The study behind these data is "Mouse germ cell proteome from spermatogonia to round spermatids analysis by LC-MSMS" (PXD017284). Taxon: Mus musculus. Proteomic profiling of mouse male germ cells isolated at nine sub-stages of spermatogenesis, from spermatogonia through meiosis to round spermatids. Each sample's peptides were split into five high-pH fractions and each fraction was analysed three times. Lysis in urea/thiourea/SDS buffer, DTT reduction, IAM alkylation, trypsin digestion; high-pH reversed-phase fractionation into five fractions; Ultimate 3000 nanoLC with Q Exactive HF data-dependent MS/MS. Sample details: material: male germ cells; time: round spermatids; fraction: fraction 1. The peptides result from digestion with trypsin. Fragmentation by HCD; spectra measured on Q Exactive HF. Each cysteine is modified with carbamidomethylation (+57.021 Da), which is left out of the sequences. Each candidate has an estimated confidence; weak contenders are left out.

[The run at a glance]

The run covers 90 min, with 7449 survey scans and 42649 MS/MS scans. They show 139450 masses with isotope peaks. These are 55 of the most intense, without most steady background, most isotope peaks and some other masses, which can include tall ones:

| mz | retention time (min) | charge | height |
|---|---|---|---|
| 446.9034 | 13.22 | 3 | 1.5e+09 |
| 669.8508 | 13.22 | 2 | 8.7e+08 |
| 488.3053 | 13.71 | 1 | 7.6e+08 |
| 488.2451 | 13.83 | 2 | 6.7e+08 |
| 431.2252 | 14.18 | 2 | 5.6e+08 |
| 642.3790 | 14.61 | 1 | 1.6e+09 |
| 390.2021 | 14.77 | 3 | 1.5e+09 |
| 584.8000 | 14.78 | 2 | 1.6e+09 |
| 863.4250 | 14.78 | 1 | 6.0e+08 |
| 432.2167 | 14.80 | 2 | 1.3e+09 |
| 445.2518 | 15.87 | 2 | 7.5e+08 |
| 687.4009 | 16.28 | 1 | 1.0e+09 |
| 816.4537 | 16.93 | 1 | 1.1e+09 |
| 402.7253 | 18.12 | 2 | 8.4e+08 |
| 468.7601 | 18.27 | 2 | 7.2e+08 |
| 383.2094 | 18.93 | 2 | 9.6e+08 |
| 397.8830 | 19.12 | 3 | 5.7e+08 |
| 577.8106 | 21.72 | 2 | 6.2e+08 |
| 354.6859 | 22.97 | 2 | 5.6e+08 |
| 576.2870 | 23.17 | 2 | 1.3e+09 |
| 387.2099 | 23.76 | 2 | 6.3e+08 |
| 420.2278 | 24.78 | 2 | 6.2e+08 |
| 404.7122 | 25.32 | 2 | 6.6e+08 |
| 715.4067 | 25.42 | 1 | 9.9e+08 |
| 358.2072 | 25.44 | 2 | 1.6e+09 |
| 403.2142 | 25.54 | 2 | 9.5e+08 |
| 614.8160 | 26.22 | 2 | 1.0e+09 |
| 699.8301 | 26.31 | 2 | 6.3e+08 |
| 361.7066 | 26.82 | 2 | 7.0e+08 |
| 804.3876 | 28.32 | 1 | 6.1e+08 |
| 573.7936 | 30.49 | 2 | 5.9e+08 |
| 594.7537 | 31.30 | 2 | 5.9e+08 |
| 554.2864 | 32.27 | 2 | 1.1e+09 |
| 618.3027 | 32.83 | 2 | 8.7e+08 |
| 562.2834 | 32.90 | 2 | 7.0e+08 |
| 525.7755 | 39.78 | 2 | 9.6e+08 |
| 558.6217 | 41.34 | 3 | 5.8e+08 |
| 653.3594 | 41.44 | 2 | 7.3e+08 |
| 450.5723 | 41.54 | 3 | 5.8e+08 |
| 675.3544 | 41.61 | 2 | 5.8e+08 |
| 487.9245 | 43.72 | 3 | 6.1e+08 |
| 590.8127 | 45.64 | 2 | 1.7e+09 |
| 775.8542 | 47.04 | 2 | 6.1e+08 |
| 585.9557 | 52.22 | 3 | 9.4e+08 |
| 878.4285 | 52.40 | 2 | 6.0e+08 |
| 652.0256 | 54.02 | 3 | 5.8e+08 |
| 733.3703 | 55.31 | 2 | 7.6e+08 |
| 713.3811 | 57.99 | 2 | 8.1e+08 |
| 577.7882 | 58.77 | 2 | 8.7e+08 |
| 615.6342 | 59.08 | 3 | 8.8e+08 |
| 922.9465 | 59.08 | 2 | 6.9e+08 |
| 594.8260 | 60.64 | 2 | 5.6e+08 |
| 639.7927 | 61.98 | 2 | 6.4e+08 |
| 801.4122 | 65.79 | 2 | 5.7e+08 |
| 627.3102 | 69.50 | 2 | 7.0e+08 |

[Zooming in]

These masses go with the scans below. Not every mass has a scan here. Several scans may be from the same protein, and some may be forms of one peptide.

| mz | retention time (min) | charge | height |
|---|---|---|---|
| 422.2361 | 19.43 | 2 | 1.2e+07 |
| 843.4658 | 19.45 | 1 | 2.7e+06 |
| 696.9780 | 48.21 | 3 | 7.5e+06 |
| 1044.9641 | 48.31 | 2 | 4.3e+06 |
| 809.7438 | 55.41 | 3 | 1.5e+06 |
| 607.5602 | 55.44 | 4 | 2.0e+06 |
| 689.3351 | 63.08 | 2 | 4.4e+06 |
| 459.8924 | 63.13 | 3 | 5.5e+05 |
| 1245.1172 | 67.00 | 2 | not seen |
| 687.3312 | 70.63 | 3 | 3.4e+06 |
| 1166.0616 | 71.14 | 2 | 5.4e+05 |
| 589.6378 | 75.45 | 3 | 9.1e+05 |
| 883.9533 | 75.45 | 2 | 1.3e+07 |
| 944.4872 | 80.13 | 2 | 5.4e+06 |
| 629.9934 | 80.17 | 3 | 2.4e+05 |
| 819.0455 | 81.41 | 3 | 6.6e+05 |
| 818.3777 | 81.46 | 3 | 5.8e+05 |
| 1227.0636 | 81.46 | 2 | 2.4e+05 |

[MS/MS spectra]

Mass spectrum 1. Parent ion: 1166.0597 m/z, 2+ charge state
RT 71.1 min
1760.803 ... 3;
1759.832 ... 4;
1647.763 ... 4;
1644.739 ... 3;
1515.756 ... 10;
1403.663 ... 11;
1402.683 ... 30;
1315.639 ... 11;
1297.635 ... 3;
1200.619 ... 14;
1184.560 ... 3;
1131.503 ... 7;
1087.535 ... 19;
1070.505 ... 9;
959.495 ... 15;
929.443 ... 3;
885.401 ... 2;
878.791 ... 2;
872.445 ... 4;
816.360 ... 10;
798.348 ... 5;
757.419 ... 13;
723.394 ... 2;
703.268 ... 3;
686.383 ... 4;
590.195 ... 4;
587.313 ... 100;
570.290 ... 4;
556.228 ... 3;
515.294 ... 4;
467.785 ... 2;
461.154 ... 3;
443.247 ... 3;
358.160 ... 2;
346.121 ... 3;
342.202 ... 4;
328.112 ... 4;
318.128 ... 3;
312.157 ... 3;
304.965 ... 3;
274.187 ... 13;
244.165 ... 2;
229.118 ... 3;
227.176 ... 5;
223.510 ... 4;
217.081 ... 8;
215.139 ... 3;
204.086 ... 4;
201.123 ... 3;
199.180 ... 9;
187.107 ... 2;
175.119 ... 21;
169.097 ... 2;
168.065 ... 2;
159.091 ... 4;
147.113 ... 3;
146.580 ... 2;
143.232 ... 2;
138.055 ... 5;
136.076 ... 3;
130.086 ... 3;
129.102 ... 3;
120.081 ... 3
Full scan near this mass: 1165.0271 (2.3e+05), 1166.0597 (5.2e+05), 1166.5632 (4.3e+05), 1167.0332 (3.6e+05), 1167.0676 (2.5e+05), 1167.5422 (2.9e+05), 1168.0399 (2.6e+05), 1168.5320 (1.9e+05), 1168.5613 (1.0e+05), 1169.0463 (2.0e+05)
Ion assignments: 175.119 is y1 | 199.180 is a2 | 201.123 is LS internal | 217.081 is DT internal | 227.176 is b2 | 229.118 is LD internal | 274.187 is y2 | 328.112 is DTE-H2O internal | 342.202 is b3 | 346.121 is DTE internal | 358.160 is DEL internal | 443.247 is b4 | 570.290 is y5-NH3 | 587.313 is y5 | 686.383 is y6 | 757.419 is y7 | 798.348 is b7-H2O | 816.360 is b7 | 872.445 is y8 | 929.443 is b8 | 1070.505 is y10-NH3 | 1087.535 is y10 | 1131.503 is b10 | 1200.619 is y11 | 1297.635 is y12-H2O | 1315.639 is y12 | 1402.683 is y13 | 1515.756 is y14 | 1759.832 is y16
Rank 1: LLDTEDELSDIQSDAVPSEVR
Match confidence: 99%
Protein: Dual specificity calcium/calmodulin-dependent 3',5'-cyclic nucleotide phosphodiesterase 1C (Pde1c, Q64338)

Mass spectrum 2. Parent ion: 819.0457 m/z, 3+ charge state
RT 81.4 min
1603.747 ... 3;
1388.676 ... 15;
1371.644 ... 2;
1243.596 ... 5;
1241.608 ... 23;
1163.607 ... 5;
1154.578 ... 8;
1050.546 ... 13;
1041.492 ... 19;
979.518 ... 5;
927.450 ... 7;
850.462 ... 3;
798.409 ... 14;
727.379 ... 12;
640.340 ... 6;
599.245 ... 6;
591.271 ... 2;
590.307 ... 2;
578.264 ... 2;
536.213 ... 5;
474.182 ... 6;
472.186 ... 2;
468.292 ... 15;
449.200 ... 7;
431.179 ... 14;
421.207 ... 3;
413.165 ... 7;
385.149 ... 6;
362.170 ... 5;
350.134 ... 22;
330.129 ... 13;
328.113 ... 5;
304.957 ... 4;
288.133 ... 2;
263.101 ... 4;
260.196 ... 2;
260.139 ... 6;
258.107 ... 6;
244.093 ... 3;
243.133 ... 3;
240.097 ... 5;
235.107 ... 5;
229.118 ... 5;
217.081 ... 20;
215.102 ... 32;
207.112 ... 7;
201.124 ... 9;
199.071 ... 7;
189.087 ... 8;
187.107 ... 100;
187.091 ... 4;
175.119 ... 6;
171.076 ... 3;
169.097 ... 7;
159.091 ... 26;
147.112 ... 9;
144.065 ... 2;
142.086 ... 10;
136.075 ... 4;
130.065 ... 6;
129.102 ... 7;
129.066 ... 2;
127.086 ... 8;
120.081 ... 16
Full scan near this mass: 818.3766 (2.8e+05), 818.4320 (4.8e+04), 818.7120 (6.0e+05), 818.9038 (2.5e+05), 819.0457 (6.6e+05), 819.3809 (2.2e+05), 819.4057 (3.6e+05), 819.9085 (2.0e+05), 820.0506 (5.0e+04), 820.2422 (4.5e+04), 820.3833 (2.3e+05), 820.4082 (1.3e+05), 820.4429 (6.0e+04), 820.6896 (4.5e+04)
Ion assignments: 120.081 is F immonium | 129.102 is y1-H2O | 147.112 is y1 | 159.091 is W immonium | 187.107 is a2 | 189.087 is DT-CO internal | 199.071 is DT-H2O internal | 201.124 is SL internal | 207.112 is SF-CO internal | 215.102 is b2 | 217.081 is DT internal | 235.107 is SF internal | 244.093 is NE internal | 260.139 is TW-CO internal | 260.196 is y2 | 263.101 is FD internal | 288.133 is TW internal | 330.129 is b3 | 350.134 is SFD internal | 362.170 is FDV internal | 413.165 is b4-H2O | 431.179 is b4 | 449.200 is SFDV internal | 468.292 is y4 | 536.213 is WSFD internal | 599.245 is b5-H2O | 640.340 is y6 | 798.409 is y8 | 927.450 is y9 | 1041.492 is y10 | 1154.578 is y11 | 1241.608 is y12 | 1371.644 is y13-NH3 | 1388.676 is y13
Rank 1: DVDTWSFDVFSLNEASGDHALK with an M+2 precursor
Match confidence: 99%
Protein: Dual specificity calcium/calmodulin-dependent 3',5'-cyclic nucleotide phosphodiesterase 1C (Pde1c, Q64338)

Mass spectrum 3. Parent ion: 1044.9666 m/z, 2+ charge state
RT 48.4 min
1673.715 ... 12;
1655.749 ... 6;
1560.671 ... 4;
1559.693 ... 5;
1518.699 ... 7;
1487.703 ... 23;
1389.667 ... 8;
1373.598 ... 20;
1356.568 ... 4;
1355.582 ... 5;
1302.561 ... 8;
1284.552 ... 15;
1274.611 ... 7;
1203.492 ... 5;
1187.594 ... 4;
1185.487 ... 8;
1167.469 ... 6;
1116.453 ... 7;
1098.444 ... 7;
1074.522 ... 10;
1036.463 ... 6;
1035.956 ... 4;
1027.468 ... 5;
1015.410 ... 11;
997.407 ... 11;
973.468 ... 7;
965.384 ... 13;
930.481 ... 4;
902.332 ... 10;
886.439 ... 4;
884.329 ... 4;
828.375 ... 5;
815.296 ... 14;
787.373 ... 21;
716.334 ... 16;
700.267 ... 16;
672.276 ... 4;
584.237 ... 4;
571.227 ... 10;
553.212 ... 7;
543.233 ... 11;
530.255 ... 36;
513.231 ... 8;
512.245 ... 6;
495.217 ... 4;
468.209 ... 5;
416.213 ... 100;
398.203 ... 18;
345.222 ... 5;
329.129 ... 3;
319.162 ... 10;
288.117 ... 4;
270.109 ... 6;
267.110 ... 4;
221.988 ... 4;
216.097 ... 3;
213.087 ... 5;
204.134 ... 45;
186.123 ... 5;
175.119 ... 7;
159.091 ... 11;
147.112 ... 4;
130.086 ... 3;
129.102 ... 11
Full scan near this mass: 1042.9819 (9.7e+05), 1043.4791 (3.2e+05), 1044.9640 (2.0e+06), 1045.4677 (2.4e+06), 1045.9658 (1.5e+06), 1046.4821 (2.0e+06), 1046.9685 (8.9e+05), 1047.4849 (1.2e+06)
Ion assignments: 129.102 is y1-H2O | 130.086 is y1-NH3 | 147.112 is y1 | 159.091 is W immonium | 186.123 is y2-H2O | 204.134 is y2 | 213.087 is PD internal | 216.097 is SQ internal | 267.110 is HE internal | 270.109 is PDG internal | 319.162 is y3 | 329.129 is b3-H2O | 398.203 is y4-H2O | 416.213 is y4 | 512.245 is y5-H2O | 513.231 is y5-NH3 | 530.255 is y5 | 543.233 is a5 | 553.212 is b5-H2O | 571.227 is b5 | 672.276 is a6 | 700.267 is b6 | 716.334 is y6 | 787.373 is y7 | 815.296 is b7 | 828.375 is y15 2+ | 884.329 is b8-H2O | 886.439 is y8 | 902.332 is b8 | 973.468 is y9 | 997.407 is b9-H2O | 1015.410 is b9 | 1035.956 is prec-H2O 2+ | 1036.463 is prec-NH3 2+ | 1074.522 is y10 | 1098.444 is b10-H2O | 1116.453 is b10 | 1185.487 is b11-H2O | 1187.594 is y11 | 1203.492 is b11 | 1284.552 is b12-H2O | 1302.561 is b12 | 1355.582 is b13-H2O | 1356.568 is b13-NH3 | 1373.598 is b13 | 1389.667 is y13 | 1518.699 is y14 | 1559.693 is b14 | 1655.749 is y15 | 1673.715 is b15
Rank 1: MSQSHEDSLTSVAWNPDGK
Match confidence: 99%
Protein: WD repeat-containing protein 26 (Wdr26, Q8C6G8)

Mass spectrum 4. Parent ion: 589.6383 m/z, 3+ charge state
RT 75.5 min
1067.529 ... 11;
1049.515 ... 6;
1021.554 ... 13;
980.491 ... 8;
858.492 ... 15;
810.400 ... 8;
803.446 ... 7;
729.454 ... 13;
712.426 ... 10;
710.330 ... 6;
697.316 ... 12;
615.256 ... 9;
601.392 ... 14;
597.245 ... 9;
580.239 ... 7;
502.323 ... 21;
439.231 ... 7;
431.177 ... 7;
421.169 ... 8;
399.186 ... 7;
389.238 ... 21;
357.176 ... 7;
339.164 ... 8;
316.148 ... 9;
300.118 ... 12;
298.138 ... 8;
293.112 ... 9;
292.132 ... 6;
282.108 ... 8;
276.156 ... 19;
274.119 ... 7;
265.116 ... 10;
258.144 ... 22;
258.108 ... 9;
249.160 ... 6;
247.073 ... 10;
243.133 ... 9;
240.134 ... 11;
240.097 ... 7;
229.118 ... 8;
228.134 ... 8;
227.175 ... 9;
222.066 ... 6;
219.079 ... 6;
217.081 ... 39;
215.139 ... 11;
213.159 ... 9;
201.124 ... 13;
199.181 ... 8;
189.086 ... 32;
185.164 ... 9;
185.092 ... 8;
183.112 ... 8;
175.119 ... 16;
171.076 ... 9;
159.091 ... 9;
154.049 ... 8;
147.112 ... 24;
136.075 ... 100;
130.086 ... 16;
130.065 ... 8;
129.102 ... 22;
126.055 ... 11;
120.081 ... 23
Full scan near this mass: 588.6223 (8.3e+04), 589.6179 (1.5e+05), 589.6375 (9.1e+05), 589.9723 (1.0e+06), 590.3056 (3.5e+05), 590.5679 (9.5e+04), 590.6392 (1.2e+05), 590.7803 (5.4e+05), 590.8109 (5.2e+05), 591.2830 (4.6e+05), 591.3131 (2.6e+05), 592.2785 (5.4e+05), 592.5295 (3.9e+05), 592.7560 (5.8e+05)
Ion assignments: 129.102 is y1-H2O | 130.086 is y1-NH3 | 136.075 is Y immonium | 147.112 is y1 | 185.164 is VL-CO internal | 189.086 is a2 | 199.181 is LL-CO internal | 201.124 is EV-CO internal | 213.159 is VL internal | 215.139 is TL internal | 217.081 is b2 | 227.175 is LL internal | 228.134 is QV internal | 229.118 is EV internal | 240.097 is EQ-H2O internal | 243.133 is LE internal | 258.108 is EQ internal | 258.144 is y2-H2O | 265.116 is YE-CO internal | 276.156 is y2 | 293.112 is YE internal | 298.138 is b3-H2O | 316.148 is b3 | 339.164 is EQV-H2O internal | 357.176 is EQV internal | 389.238 is y3 | 421.169 is YEQ internal | 431.177 is b4 | 502.323 is y4 | 601.392 is y5 | 615.256 is b6-H2O | 712.426 is y6-NH3 | 729.454 is y6 | 858.492 is y7 | 1021.554 is y8
Rank 1: SEVDTTLYEQVLLEK
Match confidence: 99%
Protein: Anoctamin-10 (Ano10, Q8BH79)

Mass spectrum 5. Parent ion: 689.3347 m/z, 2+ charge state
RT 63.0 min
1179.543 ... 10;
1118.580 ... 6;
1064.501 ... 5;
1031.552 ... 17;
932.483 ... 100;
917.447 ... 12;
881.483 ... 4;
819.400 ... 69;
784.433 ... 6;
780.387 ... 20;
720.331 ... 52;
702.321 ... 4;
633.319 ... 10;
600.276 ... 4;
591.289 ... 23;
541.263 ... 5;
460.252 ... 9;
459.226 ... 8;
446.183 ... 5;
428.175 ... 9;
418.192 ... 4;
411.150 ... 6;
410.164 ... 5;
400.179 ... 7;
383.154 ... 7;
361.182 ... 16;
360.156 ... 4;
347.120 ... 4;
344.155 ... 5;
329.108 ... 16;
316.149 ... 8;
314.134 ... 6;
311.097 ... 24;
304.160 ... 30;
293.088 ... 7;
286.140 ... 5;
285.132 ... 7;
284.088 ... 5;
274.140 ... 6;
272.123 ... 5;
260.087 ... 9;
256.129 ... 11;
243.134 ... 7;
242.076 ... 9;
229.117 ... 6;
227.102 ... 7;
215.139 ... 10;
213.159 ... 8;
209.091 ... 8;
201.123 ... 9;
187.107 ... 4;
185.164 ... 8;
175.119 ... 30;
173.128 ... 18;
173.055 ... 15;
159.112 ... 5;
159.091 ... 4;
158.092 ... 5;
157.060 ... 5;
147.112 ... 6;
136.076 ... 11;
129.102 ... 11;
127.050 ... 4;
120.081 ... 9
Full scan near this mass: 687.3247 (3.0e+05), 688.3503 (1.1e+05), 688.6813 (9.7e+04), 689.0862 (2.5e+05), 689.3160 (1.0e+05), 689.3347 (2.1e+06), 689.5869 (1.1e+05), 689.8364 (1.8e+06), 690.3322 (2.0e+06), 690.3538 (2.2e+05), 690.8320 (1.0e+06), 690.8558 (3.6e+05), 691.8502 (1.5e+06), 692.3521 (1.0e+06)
Ion assignments: 158.092 is y1-NH3 | 159.112 is SV-CO internal | 173.055 is b2 | 175.119 is y1 | 185.164 is VL-CO internal | 187.107 is SV internal | 213.159 is VL internal | 229.117 is VE internal | 242.076 is b3-H2O | 256.129 is SSV-H2O internal | 260.087 is b3 | 274.140 is SSV internal | 286.140 is VGE internal | 304.160 is y2 | 329.108 is b4-H2O | 344.155 is y3-NH3 | 347.120 is b4 | 360.156 is VEM internal | 361.182 is y3 | 418.192 is a5 | 428.175 is b5-H2O | 446.183 is b5 | 459.226 is VEMV internal | 460.252 is y4 | 541.263 is b6-H2O | 591.289 is y5 | 702.321 is y6-H2O | 720.331 is y6 | 819.400 is y7 | 932.483 is y8 | 1031.552 is y9 | 1118.580 is y10
Rank 1: GDSSVLVEMVGER
Match confidence: 99%
Protein: Uncharacterized protein (1700013D24Rik, Q0P521)
Probable co-eluting peptide: TVDFHFLTDER/2 at m/z 690.33, with 201.123 is b2 | 316.149 is b3 | 600.276 is b5 | 633.319 is y5 | 780.387 is y6 | 917.447 is y7 | 1179.543 is y9

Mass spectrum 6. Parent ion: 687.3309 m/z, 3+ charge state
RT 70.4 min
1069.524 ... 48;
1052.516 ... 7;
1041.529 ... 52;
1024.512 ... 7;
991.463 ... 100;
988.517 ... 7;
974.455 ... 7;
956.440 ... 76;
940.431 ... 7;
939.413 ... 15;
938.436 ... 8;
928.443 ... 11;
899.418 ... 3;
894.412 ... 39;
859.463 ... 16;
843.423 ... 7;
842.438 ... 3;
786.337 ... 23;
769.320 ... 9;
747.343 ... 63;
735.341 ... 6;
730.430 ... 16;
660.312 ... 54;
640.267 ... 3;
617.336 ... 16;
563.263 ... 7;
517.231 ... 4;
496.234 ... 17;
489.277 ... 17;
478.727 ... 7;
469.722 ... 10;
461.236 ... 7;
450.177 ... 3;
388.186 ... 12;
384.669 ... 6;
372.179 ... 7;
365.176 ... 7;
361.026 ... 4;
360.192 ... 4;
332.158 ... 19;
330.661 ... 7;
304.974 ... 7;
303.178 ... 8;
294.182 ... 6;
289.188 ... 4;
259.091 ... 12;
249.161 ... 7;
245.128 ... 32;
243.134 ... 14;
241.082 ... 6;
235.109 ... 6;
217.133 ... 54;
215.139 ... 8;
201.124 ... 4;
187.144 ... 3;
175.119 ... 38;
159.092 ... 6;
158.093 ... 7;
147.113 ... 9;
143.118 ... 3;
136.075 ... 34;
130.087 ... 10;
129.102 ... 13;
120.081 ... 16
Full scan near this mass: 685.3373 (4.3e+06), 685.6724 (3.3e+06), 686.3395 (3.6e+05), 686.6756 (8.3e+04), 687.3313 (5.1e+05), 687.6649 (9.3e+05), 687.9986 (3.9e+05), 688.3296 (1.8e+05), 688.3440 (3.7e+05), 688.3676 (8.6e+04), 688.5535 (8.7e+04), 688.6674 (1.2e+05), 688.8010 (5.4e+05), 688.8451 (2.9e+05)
Ion assignments: 120.081 is F immonium | 158.093 is a2 | 175.119 is y1 | 215.139 is EL-CO internal | 217.133 is PF-CO internal | 235.109 is FS internal | 243.134 is EL internal | 245.128 is PF internal | 330.661 is y5 2+ | 332.158 is PFS internal | 384.669 is b7-H2O 2+ | 450.177 is y3 | 469.722 is b9-H2O 2+ | 478.727 is b9 2+ | 496.234 is y8 2+ | 563.263 is y4 | 640.267 is b6-NH3 | 660.312 is y5 | 747.343 is y6 | 786.337 is b7 | 894.412 is y7 | 899.418 is b8 | 928.443 is a9 | 938.436 is b9-H2O | 939.413 is b9-NH3 | 956.440 is b9 | 991.463 is y8 | 1041.529 is a10 | 1069.524 is b10
Rank 1: QGDREAELGLPFSPLCDR
Match confidence: 99%
Protein: Dual specificity calcium/calmodulin-dependent 3',5'-cyclic nucleotide phosphodiesterase 1C (Pde1c, Q64338)

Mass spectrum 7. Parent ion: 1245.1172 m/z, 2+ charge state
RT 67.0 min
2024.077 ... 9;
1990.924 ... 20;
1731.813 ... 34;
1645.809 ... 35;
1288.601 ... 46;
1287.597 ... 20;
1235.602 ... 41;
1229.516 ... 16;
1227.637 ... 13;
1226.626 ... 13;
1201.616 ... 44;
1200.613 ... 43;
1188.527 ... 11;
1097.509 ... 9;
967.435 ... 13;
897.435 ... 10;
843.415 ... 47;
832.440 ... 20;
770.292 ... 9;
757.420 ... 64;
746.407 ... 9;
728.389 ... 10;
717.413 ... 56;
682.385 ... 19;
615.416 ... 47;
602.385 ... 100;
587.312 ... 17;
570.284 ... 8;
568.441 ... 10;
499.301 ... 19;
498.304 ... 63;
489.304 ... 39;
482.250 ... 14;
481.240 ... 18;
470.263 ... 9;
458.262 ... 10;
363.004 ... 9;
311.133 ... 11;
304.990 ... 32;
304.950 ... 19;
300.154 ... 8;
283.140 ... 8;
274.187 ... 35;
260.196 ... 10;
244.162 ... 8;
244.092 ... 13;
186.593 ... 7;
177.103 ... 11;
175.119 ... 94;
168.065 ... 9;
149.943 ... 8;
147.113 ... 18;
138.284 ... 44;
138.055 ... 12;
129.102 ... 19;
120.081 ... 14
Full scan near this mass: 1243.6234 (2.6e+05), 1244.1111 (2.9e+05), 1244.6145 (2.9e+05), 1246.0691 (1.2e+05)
Ion assignments: 175.119 is y1 | 274.187 is y2 | 498.304 is b4 | 570.284 is y5-NH3 | 587.312 is y5 | 728.389 is b6 | 757.420 is y7 | 843.415 is b7 | 1200.613 is y11 | 1201.616 is y11 isotope | 1235.602 is prec-NH3 2+ | 1287.597 is b11 | 1288.601 is b11 isotope
Rank 1: RLLDTEDELSDIQSDAVPSEVR with an M+2 precursor
Match confidence: 90%
Protein: Dual specificity calcium/calmodulin-dependent 3',5'-cyclic nucleotide phosphodiesterase 1C (Pde1c, Q64338)

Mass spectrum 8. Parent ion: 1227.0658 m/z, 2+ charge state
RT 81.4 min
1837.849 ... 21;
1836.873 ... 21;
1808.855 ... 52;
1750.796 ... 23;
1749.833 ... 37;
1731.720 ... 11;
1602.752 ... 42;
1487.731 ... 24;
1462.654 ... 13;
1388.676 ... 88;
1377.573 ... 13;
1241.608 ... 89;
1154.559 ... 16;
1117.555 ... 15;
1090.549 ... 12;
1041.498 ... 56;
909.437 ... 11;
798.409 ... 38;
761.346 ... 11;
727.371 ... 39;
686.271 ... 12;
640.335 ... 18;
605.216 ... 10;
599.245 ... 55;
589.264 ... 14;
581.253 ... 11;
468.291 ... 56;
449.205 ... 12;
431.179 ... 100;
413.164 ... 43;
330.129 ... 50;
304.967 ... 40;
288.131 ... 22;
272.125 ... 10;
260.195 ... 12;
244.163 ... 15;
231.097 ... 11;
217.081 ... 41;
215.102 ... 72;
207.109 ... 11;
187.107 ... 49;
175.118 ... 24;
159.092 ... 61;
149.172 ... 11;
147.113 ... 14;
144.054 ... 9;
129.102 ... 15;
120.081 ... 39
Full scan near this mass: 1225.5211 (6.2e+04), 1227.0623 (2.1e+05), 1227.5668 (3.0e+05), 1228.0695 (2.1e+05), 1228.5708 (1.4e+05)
Ion assignments: 120.081 is F immonium | 129.102 is y1-H2O | 147.113 is y1 | 159.092 is W immonium | 187.107 is a2 | 215.102 is b2 | 217.081 is DT internal | 260.195 is y2 | 288.131 is TW internal | 330.129 is b3 | 413.164 is b4-H2O | 431.179 is b4 | 449.205 is SFDV internal | 468.291 is y4 | 599.245 is b5-H2O | 640.335 is y6 | 686.271 is b6-H2O | 727.371 is y7 | 798.409 is y8 | 909.437 is y9-H2O | 1041.498 is y10 | 1154.559 is y11 | 1241.608 is y12 | 1388.676 is y13 | 1487.731 is y14 | 1602.752 is y15 | 1749.833 is y16 | 1836.873 is y17
Rank 1: DVDTWSFDVFSLNEASGDHALK
Match confidence: 99%
Protein: Dual specificity calcium/calmodulin-dependent 3',5'-cyclic nucleotide phosphodiesterase 1C (Pde1c, Q64338)

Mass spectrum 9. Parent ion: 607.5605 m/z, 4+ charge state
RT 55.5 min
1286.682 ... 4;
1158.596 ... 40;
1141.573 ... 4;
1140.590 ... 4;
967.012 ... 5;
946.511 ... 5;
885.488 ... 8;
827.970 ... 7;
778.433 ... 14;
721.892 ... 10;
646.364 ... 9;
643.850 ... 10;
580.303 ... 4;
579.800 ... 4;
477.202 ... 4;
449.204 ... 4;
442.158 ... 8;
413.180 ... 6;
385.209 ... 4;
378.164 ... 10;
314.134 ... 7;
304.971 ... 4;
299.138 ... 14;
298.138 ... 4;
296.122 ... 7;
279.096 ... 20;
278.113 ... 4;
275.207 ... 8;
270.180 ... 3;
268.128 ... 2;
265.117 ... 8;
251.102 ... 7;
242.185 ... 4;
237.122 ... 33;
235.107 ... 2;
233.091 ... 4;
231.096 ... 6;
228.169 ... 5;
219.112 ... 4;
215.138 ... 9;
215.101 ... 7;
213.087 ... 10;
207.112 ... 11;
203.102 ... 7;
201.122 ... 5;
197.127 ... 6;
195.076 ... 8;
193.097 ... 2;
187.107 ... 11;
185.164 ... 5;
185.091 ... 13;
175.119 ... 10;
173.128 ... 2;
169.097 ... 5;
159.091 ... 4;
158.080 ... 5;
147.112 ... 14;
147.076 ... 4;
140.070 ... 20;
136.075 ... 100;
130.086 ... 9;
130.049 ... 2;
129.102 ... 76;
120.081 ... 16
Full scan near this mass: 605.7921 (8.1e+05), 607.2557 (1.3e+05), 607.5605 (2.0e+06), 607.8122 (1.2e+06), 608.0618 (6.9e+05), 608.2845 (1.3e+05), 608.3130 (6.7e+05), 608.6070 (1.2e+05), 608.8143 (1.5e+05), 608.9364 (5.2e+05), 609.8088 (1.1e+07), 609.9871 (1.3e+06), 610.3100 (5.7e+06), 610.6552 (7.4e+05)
Ion assignments: 129.102 is y1-H2O | 130.086 is y1-NH3 | 136.075 is Y immonium | 147.112 is y1 | 187.107 is DV-CO internal | 203.102 is a2 | 213.087 is b2-H2O | 215.101 is DV internal | 228.169 is VK internal | 231.096 is b2 | 237.122 is TY-CO internal | 242.185 is LK internal | 251.102 is YD-CO internal | 265.117 is TY internal | 270.180 is VLG internal | 275.207 is y2 | 279.096 is YD internal | 314.134 is b3-H2O | 378.164 is YDV internal | 385.209 is DVLG internal | 442.158 is YYD internal | 579.800 is y10 2+ | 580.303 is y10 2+ isotope | 643.850 is y11 2+ | 721.892 is y13 2+ | 778.433 is y14 2+ | 827.970 is y15 2+ | 885.488 is y16 2+ | 946.511 is y8 | 967.012 is y17 2+ | 1140.590 is y10-H2O | 1141.573 is y10-NH3 | 1158.596 is y10 | 1286.682 is y11
Rank 1: ETTYYDVLGVKPN[+0.9840]ATQEELKK
Match confidence: 95%
Protein: DnaJ homolog subfamily A member 1 (Dnaja1, P63037)

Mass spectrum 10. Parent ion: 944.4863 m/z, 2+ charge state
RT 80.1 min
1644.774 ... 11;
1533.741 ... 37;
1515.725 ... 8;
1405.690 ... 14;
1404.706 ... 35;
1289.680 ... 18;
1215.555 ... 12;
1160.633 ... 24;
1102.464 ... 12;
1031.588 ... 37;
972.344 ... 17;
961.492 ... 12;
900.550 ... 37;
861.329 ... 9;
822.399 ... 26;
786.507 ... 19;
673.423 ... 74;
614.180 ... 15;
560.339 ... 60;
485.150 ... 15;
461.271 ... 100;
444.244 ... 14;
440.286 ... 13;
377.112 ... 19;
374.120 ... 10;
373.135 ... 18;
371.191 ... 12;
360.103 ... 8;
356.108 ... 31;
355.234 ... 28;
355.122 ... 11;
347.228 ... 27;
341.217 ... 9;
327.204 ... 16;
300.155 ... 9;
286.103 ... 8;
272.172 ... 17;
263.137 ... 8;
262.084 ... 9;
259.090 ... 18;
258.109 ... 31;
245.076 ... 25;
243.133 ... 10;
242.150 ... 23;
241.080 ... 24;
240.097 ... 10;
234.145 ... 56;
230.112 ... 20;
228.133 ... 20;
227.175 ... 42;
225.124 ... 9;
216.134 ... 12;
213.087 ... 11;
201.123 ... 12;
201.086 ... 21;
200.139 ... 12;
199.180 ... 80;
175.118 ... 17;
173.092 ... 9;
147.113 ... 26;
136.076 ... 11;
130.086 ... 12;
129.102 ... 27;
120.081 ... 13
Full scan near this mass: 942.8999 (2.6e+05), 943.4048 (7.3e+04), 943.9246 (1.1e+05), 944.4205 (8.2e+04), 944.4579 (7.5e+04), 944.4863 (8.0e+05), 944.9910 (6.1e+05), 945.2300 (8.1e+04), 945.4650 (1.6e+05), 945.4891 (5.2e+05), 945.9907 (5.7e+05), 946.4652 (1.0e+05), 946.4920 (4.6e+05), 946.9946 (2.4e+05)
Ion assignments: 129.102 is y1-H2O | 130.086 is y1-NH3 | 147.113 is y1 | 199.180 is a2 | 200.139 is NI-CO internal | 201.123 is LS internal | 216.134 is y2-H2O | 227.175 is b2 | 228.133 is NI internal | 230.112 is QE-CO internal | 234.145 is y2 | 240.097 is QE-H2O internal | 241.080 is EE-H2O internal | 242.150 is LQ internal | 245.076 is ED internal | 258.109 is QE internal | 259.090 is EE internal | 327.204 is LVN internal | 341.217 is NIL internal | 347.228 is y3 | 355.122 is QED-H2O internal | 355.234 is b3 | 356.108 is EDE-H2O internal | 371.191 is LQE internal | 373.135 is QED internal | 374.120 is EDE internal | 440.286 is NILV internal | 444.244 is y4-NH3 | 461.271 is y4 | 560.339 is y5 | 673.423 is y6 | 786.507 is y7 | 822.399 is y14-H2O 2+ | 900.550 is y8 | 1031.588 is y9 | 1102.464 is b9 | 1160.633 is y10 | 1215.555 is b10 | 1289.680 is y11 | 1404.706 is y12 | 1515.725 is y13-H2O | 1533.741 is y13 | 1644.774 is y14-NH3
Rank 1: LLQEDEEMNILVNLSK
Match confidence: 99%
Protein: Dual specificity calcium/calmodulin-dependent 3',5'-cyclic nucleotide phosphodiesterase 1C (Pde1c, Q64338)

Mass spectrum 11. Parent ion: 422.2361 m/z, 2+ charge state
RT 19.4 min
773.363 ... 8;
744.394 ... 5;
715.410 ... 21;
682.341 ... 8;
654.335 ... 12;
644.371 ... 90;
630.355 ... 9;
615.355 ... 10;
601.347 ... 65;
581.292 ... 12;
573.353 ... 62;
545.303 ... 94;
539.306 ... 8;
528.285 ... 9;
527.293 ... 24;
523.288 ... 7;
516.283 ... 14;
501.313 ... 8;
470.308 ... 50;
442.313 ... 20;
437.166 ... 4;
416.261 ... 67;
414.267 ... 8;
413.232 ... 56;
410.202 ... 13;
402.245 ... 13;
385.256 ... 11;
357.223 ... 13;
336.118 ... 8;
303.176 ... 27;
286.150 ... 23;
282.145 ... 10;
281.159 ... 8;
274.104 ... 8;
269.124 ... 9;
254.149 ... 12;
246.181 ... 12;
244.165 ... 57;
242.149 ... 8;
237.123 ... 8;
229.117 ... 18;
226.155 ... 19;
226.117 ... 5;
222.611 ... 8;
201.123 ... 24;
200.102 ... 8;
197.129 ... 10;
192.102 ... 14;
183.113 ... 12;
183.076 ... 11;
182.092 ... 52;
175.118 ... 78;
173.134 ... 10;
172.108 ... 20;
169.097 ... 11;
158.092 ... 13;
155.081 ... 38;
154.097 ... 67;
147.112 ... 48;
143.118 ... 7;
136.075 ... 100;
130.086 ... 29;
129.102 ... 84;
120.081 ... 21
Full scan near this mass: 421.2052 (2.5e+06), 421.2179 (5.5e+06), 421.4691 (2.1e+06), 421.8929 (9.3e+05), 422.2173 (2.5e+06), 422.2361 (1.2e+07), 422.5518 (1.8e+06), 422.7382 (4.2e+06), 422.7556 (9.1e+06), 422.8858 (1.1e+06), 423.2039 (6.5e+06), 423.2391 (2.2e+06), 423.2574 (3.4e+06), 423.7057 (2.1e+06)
Ion assignments: 158.092 is y1-NH3 | 172.108 is a2 | 175.118 is y1 | 182.092 is b2-H2O | 183.076 is b2-NH3 | 200.102 is b2 | 281.159 is b3-H2O | 282.145 is b3-NH3 | 286.150 is y2-NH3 | 303.176 is y2 | 410.202 is b4-H2O | 413.232 is prec-H2O 2+ | 416.261 is y3 | 523.288 is b5-H2O | 527.293 is y4-H2O | 545.303 is y4 | 644.371 is y5 | 715.410 is y6
Rank 1: QAVELQR
Match confidence: 99%
Protein: WD repeat-containing protein 26 (Wdr26, Q8C6G8)

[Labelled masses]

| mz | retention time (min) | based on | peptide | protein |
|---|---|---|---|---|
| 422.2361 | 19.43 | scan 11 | QAVELQR | Wdr26 |
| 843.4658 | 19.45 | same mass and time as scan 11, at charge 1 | QAVELQR | Wdr26 |
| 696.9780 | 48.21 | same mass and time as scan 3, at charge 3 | MSQSHEDSLTSVAWNPDGK | Wdr26 |
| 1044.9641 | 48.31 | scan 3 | MSQSHEDSLTSVAWNPDGK | Wdr26 |
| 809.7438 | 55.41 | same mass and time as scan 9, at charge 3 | ETTYYDVLGVKPN[+0.9840]ATQEELKK | Dnaja1 |
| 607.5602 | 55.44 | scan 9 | ETTYYDVLGVKPN[+0.9840]ATQEELKK | Dnaja1 |
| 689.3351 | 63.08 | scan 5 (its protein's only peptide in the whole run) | GDSSVLVEMVGER | Uncharacterized protein (Q0P521) (rests on one peptide) |
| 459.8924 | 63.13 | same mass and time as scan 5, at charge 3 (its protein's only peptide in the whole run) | GDSSVLVEMVGER | Uncharacterized protein (Q0P521) (rests on one peptide) |
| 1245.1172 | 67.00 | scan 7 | RLLDTEDELSDIQSDAVPSEVR with an M+2 precursor | Pde1c |
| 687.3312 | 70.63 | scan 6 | QGDREAELGLPFSPLCDR | Pde1c |
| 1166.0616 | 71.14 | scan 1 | LLDTEDELSDIQSDAVPSEVR | Pde1c |
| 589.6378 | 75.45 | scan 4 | SEVDTTLYEQVLLEK | Ano10 |
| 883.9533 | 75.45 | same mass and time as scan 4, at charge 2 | SEVDTTLYEQVLLEK | Ano10 |
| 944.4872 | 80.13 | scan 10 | LLQEDEEMNILVNLSK | Pde1c |
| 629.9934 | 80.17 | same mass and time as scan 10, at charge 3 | LLQEDEEMNILVNLSK | Pde1c |
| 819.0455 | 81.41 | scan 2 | DVDTWSFDVFSLNEASGDHALK with an M+2 precursor | Pde1c |
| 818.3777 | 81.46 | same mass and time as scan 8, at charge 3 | DVDTWSFDVFSLNEASGDHALK | Pde1c |
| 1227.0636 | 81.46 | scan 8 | DVDTWSFDVFSLNEASGDHALK | Pde1c |

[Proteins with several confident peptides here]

- Scans 1, 2, 6, 7, 8 and 10: 5 peptides of Dual specificity calcium/calmodulin-dependent 3',5'-cyclic nucleotide phosphodiesterase 1C (Pde1c, Q64338). These scans cover residues 82-103, 165-186, 308-323 and 401-418 of its 706 residues.
- Scans 3 and 11: 2 peptides of WD repeat-containing protein 26 (Wdr26, Q8C6G8). These scans cover residues 287-293 and 421-439 of its 641 residues.